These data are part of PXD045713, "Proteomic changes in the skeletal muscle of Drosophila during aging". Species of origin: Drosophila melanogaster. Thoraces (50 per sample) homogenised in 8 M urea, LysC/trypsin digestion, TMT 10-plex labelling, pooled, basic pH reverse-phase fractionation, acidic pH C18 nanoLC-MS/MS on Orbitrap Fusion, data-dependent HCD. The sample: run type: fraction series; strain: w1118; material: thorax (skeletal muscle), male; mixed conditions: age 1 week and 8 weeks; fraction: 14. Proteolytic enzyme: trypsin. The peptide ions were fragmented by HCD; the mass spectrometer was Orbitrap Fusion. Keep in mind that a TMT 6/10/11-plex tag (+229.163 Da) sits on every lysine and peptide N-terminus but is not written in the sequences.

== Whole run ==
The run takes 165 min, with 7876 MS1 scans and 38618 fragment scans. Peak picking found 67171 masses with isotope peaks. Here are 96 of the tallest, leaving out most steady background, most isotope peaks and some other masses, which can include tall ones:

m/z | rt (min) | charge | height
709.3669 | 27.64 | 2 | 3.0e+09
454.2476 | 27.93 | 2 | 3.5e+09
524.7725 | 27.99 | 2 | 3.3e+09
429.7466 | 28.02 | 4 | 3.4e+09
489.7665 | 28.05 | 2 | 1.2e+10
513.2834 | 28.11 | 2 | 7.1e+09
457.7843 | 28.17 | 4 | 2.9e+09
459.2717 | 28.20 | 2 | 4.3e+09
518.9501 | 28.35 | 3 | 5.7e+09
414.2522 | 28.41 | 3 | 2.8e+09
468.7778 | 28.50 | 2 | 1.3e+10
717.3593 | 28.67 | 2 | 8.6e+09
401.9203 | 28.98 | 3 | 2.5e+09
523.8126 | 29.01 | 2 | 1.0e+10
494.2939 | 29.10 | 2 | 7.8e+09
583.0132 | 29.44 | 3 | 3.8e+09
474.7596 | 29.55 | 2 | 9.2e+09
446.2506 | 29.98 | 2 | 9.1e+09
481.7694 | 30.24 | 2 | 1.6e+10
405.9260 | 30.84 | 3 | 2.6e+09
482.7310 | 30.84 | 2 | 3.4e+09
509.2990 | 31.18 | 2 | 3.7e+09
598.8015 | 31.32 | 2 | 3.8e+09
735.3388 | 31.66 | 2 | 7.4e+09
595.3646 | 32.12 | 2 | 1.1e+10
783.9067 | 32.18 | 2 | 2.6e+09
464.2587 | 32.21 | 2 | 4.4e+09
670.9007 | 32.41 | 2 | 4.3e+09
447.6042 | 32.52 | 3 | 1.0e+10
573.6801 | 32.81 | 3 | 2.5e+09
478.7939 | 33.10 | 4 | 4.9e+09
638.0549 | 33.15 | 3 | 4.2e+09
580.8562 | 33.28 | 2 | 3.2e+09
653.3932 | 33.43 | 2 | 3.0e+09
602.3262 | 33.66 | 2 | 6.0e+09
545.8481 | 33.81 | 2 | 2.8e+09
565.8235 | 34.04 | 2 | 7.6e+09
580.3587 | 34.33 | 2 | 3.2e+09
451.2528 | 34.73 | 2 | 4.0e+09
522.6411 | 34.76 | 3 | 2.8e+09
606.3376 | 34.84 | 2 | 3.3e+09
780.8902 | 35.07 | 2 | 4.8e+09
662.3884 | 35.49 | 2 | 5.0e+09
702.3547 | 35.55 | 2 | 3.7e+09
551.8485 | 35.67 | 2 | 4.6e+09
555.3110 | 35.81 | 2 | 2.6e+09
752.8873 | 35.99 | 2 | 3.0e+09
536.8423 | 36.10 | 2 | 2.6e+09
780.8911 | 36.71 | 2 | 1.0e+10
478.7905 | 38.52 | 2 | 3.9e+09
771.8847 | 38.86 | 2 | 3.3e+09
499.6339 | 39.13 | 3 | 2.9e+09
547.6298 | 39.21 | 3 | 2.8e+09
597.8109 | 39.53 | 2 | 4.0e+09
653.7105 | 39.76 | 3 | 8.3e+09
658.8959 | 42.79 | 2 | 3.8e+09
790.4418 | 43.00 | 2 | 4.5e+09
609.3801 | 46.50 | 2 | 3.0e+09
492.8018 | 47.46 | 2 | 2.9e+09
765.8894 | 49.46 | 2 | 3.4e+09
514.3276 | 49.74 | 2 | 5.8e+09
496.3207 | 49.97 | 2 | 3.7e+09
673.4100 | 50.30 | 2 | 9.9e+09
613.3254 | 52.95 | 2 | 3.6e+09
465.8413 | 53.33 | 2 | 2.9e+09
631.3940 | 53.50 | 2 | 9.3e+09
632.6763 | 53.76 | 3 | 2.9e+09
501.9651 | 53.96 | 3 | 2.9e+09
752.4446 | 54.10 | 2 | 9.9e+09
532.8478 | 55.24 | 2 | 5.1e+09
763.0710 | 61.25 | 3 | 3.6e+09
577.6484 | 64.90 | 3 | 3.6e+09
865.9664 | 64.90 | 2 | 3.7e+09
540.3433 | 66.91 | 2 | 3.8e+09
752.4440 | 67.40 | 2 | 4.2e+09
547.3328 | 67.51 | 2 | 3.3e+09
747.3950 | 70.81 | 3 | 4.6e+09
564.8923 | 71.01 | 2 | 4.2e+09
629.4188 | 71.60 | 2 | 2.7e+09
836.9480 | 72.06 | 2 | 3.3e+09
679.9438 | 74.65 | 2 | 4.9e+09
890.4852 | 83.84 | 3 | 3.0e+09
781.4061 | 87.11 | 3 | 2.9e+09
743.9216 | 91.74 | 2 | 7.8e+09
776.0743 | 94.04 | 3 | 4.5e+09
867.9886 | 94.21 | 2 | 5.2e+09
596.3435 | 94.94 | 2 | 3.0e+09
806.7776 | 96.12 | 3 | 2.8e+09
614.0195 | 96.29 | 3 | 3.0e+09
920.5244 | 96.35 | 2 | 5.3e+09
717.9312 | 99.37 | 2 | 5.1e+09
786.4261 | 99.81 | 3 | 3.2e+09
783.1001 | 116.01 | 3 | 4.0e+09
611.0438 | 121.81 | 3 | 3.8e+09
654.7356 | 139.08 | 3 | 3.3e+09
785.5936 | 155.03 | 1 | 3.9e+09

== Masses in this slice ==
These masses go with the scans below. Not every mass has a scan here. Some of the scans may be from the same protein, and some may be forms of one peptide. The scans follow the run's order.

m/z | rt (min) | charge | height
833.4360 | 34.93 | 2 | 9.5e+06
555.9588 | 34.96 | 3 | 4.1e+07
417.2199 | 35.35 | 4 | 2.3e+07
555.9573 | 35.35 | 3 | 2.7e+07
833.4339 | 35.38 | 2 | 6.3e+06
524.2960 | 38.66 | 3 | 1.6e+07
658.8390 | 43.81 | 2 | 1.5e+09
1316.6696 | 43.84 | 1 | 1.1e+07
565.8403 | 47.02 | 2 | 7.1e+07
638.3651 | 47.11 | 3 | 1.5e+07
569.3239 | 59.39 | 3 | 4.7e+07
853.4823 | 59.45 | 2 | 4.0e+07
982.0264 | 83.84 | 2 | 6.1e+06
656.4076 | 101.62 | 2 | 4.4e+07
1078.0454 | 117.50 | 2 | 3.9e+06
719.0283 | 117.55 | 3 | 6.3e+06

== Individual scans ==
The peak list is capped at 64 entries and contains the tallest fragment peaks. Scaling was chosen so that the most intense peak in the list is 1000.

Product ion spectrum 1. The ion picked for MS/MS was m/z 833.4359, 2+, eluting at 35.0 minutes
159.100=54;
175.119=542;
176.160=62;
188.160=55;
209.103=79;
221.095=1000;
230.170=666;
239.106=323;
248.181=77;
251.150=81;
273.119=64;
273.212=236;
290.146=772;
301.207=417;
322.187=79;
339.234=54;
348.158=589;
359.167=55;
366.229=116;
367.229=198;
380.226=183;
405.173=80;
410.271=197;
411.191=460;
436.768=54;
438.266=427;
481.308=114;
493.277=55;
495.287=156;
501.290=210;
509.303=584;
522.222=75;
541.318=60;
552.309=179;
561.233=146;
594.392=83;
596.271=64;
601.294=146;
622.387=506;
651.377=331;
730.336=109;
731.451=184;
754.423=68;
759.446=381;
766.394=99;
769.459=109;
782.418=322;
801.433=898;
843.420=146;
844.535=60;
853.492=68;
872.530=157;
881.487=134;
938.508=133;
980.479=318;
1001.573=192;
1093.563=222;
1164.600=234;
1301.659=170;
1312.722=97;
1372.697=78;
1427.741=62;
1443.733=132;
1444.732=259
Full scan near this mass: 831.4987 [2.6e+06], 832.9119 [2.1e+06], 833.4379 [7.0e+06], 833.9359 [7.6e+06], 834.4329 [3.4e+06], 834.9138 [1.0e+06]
Rank 1: AHALHIELM[Oxidation]DDR (0.99)
Fragment matches: y1 175.12, intact tag 230.17, y2-NH3 273.12, a1 273.21, y2 290.15, b1 301.21, int(HAL) 322.19, y3 405.17, a2 410.27, b6++ 436.77, b2 438.27, a3 481.31, int(LHIE) 493.28, b7++ 501.29, b3 509.30, a4 594.39, y5-CH4SO 601.29, b4 622.39, y6-CH4SO 730.34, a5 731.45, b5 759.45, prec-CH4SO++ 801.43, y7-CH4SO 843.42, a6 844.54, b6 872.53, y8-CH4SO 980.48, b7 1001.57, y9-CH4SO 1093.56, y10-CH4SO 1164.60, y11-CH4SO 1301.66, b10-CH4SO 1312.72, b11-CH4SO 1427.74

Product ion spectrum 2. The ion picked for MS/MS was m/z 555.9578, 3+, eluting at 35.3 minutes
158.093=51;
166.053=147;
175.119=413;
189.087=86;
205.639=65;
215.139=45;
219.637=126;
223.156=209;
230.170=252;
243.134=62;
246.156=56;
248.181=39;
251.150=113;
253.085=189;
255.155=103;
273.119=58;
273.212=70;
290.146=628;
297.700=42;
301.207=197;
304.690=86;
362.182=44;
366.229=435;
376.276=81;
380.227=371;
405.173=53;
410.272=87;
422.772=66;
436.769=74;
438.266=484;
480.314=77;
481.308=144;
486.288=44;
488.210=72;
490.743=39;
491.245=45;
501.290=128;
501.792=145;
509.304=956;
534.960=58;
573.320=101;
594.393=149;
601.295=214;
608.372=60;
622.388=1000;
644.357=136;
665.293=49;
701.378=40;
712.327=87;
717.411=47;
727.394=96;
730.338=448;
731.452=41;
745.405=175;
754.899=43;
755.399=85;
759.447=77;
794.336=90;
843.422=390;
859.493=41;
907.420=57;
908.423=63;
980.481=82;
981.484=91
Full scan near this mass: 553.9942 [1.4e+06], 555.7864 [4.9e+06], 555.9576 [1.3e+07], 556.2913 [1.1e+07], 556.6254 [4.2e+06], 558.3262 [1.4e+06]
The same neutral mass as scan 1, in a different charge state and at about the same time. The peaks in common include scan 1's b3, b4, b5, b6++, b7++, y1, y2 and y3.
Rank 1: AHALHIELM[Oxidation]DDR (0.99)
Fragment matches: y1-NH3 158.09, y1 175.12, int(IE-CO) 215.14, b2++ 219.64, int(LH-CO) 223.16, intact tag 230.17, int(IE) 243.13, int(LH) 251.15, b3++ 255.16, y2-NH3 273.12, a1 273.21, y2 290.15, b1 301.21, b5++ 380.23, y3 405.17, a2 410.27, b6++ 436.77, b2 438.27, a3 481.31, y4-CH4SO 488.21, b7++ 501.29, b7++ M+1 501.79, b3 509.30, a4 594.39, y5-CH4SO 601.30, b4 622.39, y5 665.29, y6-CH4SO 730.34, a5 731.45, b5 759.45, y6 794.34, y7-CH4SO 843.42, y7 907.42, y7 M+1 908.42, y8-CH4SO 980.48, y8-CH4SO M+1 981.48

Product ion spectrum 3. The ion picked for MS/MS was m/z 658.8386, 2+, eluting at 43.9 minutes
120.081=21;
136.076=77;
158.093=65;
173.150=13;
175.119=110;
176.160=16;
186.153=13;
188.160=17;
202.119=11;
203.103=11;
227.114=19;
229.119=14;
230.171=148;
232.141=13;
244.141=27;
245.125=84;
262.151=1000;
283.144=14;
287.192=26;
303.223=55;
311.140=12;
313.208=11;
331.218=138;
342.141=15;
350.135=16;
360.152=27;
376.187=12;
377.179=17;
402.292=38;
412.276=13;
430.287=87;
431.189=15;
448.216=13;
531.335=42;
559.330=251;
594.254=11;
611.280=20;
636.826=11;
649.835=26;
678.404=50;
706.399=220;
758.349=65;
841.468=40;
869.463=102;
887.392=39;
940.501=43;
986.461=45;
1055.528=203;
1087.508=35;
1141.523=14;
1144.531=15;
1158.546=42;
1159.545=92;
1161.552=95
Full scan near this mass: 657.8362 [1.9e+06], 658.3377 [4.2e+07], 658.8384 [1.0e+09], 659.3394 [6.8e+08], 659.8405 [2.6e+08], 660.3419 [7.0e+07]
Rank 1: TVEFYADSR (0.99)
Fragment matches: F immonium 120.08, Y immonium 136.08, y1-NH3 158.09, y1 175.12, int(VE) 229.12, intact tag 230.17, y2-H2O 244.14, y2-NH3 245.13, y2 262.15, int(FY-CO) 283.14, a1 303.22, int(FY) 311.14, b1 331.22, int(YAD) 350.14, y3-NH3 360.15, int(VEF) 376.19, y3 377.18, a2 402.29, b2-H2O 412.28, b2 430.29, y4-NH3 431.19, y4 448.22, a3 531.34, b3 559.33, y5-NH3 594.25, y5 611.28, prec-H2O++ 649.84, a4 678.40, b4 706.40, y6 758.35, a5 841.47, b5 869.46, y7 887.39, b6 940.50, y8 986.46, b7 1055.53

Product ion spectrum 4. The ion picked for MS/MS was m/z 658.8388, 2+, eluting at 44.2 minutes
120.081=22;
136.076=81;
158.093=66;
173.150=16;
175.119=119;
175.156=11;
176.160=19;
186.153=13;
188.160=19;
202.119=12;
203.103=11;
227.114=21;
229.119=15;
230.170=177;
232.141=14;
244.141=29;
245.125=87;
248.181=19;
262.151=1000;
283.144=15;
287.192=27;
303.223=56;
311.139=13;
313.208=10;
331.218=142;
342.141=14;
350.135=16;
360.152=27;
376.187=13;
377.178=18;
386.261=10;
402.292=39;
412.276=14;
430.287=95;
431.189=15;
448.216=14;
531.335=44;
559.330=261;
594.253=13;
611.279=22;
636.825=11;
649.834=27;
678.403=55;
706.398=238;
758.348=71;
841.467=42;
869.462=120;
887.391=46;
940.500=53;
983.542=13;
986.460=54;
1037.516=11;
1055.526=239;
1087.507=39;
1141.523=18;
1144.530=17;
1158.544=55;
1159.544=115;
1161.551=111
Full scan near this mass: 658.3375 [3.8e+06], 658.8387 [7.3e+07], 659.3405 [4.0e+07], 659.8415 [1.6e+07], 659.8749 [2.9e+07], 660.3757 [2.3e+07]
Same precursor as scan 3 and at about the same time. Recurring here: scan 3's y1, y2, y3, y4, y5, y6, y7 and y8.
Rank 1: TVEFYADSR (0.99)
Fragment matches: F immonium 120.08, Y immonium 136.08, y1-NH3 158.09, y1 175.12, int(VE) 229.12, intact tag 230.17, y2-H2O 244.14, y2-NH3 245.13, y2 262.15, int(FY-CO) 283.14, a1 303.22, int(FY) 311.14, b1 331.22, int(YAD) 350.14, y3-NH3 360.15, int(VEF) 376.19, y3 377.18, a2 402.29, b2-H2O 412.28, b2 430.29, y4-NH3 431.19, y4 448.22, a3 531.34, b3 559.33, y5-NH3 594.25, y5 611.28, prec-H2O++ 649.83, a4 678.40, b4 706.40, y6 758.35, a5 841.47, b5 869.46, y7 887.39, b6 940.50, y8 986.46, b7-H2O 1037.52, b7 1055.53

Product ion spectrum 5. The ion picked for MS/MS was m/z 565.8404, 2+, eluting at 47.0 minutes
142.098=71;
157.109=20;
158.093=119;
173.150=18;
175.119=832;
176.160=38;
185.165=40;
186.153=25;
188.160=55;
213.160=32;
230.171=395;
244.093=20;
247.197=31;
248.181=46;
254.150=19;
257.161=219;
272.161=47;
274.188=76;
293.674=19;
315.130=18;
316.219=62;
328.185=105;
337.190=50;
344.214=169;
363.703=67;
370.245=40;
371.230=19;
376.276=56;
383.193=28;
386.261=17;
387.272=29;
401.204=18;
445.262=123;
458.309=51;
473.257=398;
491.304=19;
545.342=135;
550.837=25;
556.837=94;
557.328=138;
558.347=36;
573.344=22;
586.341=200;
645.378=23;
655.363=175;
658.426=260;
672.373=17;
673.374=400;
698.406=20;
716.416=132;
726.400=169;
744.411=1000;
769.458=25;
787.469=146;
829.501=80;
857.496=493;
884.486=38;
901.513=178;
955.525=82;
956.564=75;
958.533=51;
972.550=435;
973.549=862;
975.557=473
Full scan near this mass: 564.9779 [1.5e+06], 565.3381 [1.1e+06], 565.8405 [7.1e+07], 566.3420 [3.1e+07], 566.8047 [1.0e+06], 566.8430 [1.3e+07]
Rank 1: NEISAIVR (0.99)
Fragment matches: y1-H2O 157.11, y1-NH3 158.09, y1 175.12, int(IV-CO) 185.17, int(IV) 213.16, intact tag 230.17, int(ISA-H2O) 254.15, y2-NH3 257.16, int(ISA) 272.16, y2 274.19, a1 316.22, b1 344.21, y3-NH3 370.25, int(SAIV) 371.23, y3 387.27, int(EISA) 401.20, a2 445.26, y4 458.31, b2 473.26, y5 545.34, prec-H2O++ 556.84, prec-NH3++ 557.33, a3 558.35, b3 586.34, a4 645.38, b4-H2O 655.36, y6 658.43, b4 673.37, a5 716.42, b5-H2O 726.40, b5 744.41, y7-H2O 769.46, y7 787.47, a6 829.50, b6 857.50, b7 956.56

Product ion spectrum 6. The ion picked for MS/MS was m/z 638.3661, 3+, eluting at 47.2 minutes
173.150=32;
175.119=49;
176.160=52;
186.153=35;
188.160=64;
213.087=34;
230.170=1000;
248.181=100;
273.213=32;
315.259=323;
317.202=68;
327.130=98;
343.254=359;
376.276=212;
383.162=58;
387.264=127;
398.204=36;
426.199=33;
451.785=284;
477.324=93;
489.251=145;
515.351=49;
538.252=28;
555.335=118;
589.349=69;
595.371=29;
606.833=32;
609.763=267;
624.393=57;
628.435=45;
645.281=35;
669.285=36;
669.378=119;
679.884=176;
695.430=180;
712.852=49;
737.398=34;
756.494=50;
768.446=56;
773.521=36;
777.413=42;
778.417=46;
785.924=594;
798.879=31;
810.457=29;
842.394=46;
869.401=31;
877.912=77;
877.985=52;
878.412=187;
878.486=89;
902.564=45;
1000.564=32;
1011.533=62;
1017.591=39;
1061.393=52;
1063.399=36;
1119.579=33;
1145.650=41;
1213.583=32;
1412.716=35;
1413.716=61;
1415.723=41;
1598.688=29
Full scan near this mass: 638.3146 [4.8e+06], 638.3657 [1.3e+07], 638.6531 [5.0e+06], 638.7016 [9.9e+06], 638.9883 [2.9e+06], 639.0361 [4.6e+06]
Rank 1: IPDNVQDEGALRK (0.99)
Fragment matches: int(PD) 213.09, intact tag 230.17, a1 315.26, int(PDN) 327.13, b1 343.25, y1 376.28, y5++ 387.26, int(PDNV) 426.20, y6++ 451.79, y2-NH3 515.35, b3 555.34, y3-NH3 628.44, int(PDNVQD) 669.29, b4 669.38, y10++ 679.88, y11++ 737.40, y5-NH3 756.49, b5 768.45, y5 773.52, y12-NH3++ 777.41, y12++ 785.92, y6 902.56, y7-NH3 1000.56, b7 1011.53, y7 1017.59, y8 1145.65

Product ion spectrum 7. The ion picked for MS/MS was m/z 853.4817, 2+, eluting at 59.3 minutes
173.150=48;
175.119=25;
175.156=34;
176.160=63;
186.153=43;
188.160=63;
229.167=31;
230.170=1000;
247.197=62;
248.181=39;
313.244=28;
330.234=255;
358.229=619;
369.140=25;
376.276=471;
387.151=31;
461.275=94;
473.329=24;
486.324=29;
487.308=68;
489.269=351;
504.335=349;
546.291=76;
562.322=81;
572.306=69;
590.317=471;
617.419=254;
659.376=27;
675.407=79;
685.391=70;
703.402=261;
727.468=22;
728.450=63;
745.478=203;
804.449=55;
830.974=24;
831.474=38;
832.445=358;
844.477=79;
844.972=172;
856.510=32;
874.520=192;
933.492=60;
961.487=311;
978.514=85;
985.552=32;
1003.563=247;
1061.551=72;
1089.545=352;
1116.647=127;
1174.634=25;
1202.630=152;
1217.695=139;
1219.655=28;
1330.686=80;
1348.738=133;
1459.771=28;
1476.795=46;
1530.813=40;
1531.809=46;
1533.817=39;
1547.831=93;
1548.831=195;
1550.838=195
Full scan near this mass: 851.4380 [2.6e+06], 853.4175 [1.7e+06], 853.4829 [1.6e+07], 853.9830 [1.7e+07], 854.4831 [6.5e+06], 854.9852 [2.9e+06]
Rank 1: QMTIEEQLQK (0.99)
Fragment matches: intact tag 230.17, a1 330.23, b1 358.23, int(EEQ-H2O) 369.14, y1 376.28, int(EEQ) 387.15, a2 461.28, y2-H2O 486.32, y2-NH3 487.31, b2 489.27, y2 504.34, a3 562.32, b3-H2O 572.31, b3 590.32, y3 617.42, a4 675.41, b4-H2O 685.39, b4 703.40, y4-H2O 727.47, y4-NH3 728.45, y4 745.48, a5 804.45, b5 832.45, prec-H2O++ 844.48, prec-NH3++ 844.97, y5-H2O 856.51, y5 874.52, a6 933.49, b6 961.49, y6-H2O 985.55, y6 1003.56, a7 1061.55, b7 1089.55, y7 1116.65, a8 1174.63, b8 1202.63, y8 1217.70, b9 1330.69, y9 1348.74

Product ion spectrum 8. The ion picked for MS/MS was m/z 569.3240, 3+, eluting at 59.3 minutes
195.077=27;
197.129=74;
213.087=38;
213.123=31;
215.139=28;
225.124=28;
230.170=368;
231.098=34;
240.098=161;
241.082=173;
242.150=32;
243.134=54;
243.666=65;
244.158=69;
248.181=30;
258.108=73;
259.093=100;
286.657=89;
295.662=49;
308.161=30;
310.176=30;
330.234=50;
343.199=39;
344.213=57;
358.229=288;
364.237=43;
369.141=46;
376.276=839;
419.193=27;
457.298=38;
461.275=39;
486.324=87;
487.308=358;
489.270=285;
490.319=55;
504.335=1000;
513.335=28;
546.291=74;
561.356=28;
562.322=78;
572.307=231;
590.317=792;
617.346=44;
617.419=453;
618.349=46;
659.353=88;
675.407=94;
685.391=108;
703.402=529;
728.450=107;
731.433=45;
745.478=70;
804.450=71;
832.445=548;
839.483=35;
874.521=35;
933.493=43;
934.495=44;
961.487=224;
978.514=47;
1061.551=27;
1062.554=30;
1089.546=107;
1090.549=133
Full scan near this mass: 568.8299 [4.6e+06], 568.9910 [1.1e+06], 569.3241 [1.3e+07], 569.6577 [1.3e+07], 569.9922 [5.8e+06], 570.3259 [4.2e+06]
The same neutral mass as scan 7, at another charge and at about the same time. Shared peaks include that scan's b5, b6, b7, y1, y2, y3, y4 and y5.
Rank 1: QMTIEEQLQK (0.99)
Fragment matches: int(TI-H2O) 197.13, int(TI) 215.14, int(IE-H2O) 225.12, intact tag 230.17, int(EE-CO) 231.10, int(EQ-H2O) 240.10, int(EE-H2O) 241.08, int(QL) 242.15, int(IE) 243.13, y2-NH3++ 244.16, int(EQ) 258.11, int(EE) 259.09, a1 330.23, b1 358.23, y1 376.28, a2 461.28, y2-H2O 486.32, y2-NH3 487.31, b2 489.27, y2 504.34, a3 562.32, b3-H2O 572.31, b3 590.32, y3 617.42, a4 675.41, b4-H2O 685.39, b4 703.40, y4-NH3 728.45, y4 745.48, a5 804.45, b5 832.45, y5 874.52, a6 933.49, a6 M+1 934.50, b6 961.49, a7 1061.55, a7 M+1 1062.55, b7 1089.55, b7 M+1 1090.55

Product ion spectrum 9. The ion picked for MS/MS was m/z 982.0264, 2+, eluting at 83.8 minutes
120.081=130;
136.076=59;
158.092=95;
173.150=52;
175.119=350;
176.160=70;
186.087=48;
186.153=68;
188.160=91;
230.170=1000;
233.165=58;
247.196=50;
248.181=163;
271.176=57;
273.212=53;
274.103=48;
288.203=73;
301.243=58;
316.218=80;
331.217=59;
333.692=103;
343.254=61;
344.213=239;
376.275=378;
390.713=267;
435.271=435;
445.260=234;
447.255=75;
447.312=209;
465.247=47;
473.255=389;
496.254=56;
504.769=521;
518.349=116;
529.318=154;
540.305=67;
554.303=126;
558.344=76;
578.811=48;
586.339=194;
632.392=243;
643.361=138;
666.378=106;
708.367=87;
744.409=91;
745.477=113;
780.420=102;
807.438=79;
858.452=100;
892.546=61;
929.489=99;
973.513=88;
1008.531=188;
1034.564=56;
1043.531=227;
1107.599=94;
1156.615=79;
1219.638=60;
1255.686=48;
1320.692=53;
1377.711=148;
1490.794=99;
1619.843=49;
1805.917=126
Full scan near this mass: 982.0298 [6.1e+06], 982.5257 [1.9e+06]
Rank 1: NELGTNANIVSADFIR (0.99)
Fragment matches: F immonium 120.08, y1-NH3 158.09, y1 175.12, int(NA) 186.09, intact tag 230.17, y2-NH3 271.18, int(SAD) 274.10, y2 288.20, a1 316.22, b1 344.21, y3 435.27, a2 445.26, b2 473.26, a3 558.34, b3 586.34, b4 643.36, y6 708.37, b5 744.41, y7 807.44, b6 858.45, b7 929.49, prec-NH3++ 973.51, y9 1034.56, b8 1043.53, b9 1156.62, y11 1219.64, b10 1255.69, y12 1320.69, y13 1377.71, y14 1490.79, y15 1619.84

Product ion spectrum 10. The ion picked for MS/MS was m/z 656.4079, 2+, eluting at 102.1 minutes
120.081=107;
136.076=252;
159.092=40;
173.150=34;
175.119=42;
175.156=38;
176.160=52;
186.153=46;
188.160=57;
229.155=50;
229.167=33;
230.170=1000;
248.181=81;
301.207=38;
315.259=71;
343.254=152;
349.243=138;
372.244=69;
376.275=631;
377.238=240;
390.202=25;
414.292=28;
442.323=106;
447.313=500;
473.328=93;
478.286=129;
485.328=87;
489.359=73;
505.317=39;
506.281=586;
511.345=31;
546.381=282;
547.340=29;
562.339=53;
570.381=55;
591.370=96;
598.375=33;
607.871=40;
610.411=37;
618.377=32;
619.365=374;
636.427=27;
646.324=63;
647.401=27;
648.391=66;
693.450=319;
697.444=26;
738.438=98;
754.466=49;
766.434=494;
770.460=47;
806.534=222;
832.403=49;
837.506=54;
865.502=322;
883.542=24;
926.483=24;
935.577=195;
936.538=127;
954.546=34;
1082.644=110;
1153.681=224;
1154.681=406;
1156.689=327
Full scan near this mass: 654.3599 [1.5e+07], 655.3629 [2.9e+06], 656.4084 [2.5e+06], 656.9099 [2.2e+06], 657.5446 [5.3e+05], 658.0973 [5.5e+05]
Rank 1: FELFVAK (0.99)
Fragment matches: F immonium 120.08, intact tag 230.17, a1 349.24, y1 376.28, b1 377.24, int(ELF) 390.20, y2 447.31, a2 478.29, b2 506.28, y3 546.38, a3 591.37, b3 619.37, prec-H2O++ 647.40, y4 693.45, a4 738.44, b4 766.43, y5 806.53, a5 837.51, b5 865.50, y6 935.58, b6 936.54

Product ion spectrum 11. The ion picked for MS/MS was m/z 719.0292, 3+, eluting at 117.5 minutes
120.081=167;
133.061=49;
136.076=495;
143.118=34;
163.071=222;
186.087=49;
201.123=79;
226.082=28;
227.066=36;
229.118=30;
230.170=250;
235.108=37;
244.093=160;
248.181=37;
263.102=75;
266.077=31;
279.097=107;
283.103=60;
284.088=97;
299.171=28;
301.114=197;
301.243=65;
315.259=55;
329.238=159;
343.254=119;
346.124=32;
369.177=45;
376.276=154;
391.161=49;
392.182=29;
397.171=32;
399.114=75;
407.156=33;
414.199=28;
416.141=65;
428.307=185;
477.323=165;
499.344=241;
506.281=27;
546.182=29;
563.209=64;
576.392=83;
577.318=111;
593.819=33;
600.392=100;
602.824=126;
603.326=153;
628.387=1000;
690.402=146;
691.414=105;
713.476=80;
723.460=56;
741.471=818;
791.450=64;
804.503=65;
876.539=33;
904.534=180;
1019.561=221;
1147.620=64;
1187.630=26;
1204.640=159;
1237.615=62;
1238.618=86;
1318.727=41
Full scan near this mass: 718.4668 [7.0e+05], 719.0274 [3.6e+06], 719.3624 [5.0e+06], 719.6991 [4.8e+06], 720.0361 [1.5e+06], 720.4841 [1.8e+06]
Rank 1: VVAELYDQGIFDQGDLSG (0.99)
Fragment matches: F immonium 120.08, Y immonium 136.08, y2 163.07, int(QG) 186.09, int(LS) 201.12, int(DL) 229.12, intact tag 230.17, int(FD-CO) 235.11, int(DQ) 244.09, int(FD) 263.10, int(YD) 279.10, int(QGI) 299.17, int(DQG) 301.11, a1 301.24, b1 329.24, int(FDQ) 391.16, int(LYD) 392.18, int(YDQ) 407.16, int(DQGI) 414.20, int(DQGD) 416.14, b2 428.31, b3 499.34, a4 600.39, b4 628.39, a5 713.48, b5-H2O 723.46, b5 741.47, a6 876.54, b6 904.53, b7 1019.56, b8 1147.62, b9 1204.64
Likely interfering peptide: EFAITTTEDILDVTK (3+, m/z 718.74): y1 376.28, y2 477.32, b2 506.28, y3 576.39, b3 577.32, b4 690.40, y4 691.41, b5 791.45, y5 804.50, b9 1237.62

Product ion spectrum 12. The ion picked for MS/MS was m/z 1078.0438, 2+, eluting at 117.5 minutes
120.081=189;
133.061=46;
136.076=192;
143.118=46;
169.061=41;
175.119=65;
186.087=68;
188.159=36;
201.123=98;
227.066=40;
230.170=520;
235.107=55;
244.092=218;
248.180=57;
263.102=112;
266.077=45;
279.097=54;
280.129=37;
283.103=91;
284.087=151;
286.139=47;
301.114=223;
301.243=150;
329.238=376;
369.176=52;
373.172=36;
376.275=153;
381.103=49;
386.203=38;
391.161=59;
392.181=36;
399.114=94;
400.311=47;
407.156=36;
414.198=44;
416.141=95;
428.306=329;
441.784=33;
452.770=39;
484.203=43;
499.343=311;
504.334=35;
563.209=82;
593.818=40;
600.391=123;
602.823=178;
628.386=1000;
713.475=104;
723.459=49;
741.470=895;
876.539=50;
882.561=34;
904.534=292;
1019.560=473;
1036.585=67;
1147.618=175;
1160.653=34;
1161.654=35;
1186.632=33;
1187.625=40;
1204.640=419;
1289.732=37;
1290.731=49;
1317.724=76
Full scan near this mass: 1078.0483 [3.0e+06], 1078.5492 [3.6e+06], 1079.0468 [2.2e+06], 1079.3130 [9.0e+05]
The same neutral mass as scan 11, in a different charge state and at about the same time. The peaks in common include that scan's b2, b3, b4, b5, b6, b7, b8 and b9.
Rank 1: VVAELYDQGIFDQGDLSG (0.99)
Fragment matches: F immonium 120.08, Y immonium 136.08, int(QG) 186.09, int(LS) 201.12, intact tag 230.17, int(FD-CO) 235.11, int(DQ) 244.09, int(FD) 263.10, int(YD) 279.10, int(GDL) 286.14, int(DQG) 301.11, a1 301.24, b1 329.24, y4-H2O 373.17, int(FDQ) 391.16, int(LYD) 392.18, a2 400.31, int(YDQ) 407.16, int(DQGI) 414.20, int(DQGD) 416.14, b2 428.31, b3 499.34, a4 600.39, b4 628.39, a5 713.48, b5-H2O 723.46, b5 741.47, a6 876.54, b6 904.53, b7 1019.56, b8 1147.62, b9-H2O 1186.63, b9-H2O M+1 1187.63, b9 1204.64, a10 1289.73, a10 M+1 1290.73, b10 1317.72

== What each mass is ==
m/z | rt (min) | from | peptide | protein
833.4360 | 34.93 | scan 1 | AHALHIELM[Oxidation]DDR | Prm
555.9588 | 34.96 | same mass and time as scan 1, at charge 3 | AHALHIELM[Oxidation]DDR | Prm
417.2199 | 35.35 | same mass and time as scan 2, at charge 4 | AHALHIELM[Oxidation]DDR | Prm
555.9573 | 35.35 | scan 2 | AHALHIELM[Oxidation]DDR | Prm
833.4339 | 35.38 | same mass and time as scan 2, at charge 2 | AHALHIELM[Oxidation]DDR | Prm
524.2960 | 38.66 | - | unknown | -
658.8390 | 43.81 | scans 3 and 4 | TVEFYADSR | a variant or close relative of Prm
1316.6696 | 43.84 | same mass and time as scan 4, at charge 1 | TVEFYADSR | a variant or close relative of Prm
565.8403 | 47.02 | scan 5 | NEISAIVR | ecd
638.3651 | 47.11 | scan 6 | IPDNVQDEGALRK | ecd
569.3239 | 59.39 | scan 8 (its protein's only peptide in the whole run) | QMTIEEQLQK | sals (rests on one peptide)
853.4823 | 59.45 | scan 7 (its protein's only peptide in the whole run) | QMTIEEQLQK | sals (rests on one peptide)
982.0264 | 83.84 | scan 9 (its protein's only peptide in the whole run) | NELGTNANIVSADFIR | PLCXD (rests on one peptide)
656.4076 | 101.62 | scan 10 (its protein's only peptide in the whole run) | FELFVAK | Aats-lys-RC (rests on one peptide)
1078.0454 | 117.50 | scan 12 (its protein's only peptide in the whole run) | VVAELYDQGIFDQGDLSG | hfp (rests on one peptide)
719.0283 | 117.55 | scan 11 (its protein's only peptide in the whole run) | VVAELYDQGIFDQGDLSG | hfp (rests on one peptide)

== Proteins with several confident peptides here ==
- Scans 1, 2, 3 and 4: 2 peptides of Paramyosin, short form (Prm, P35416) or of its close relatives.
- Scans 5 and 6: 2 peptides of Protein ecdysoneless (ecd, Q9W032). These scans cover residues 26-38 and 45-52 of its 684 residues.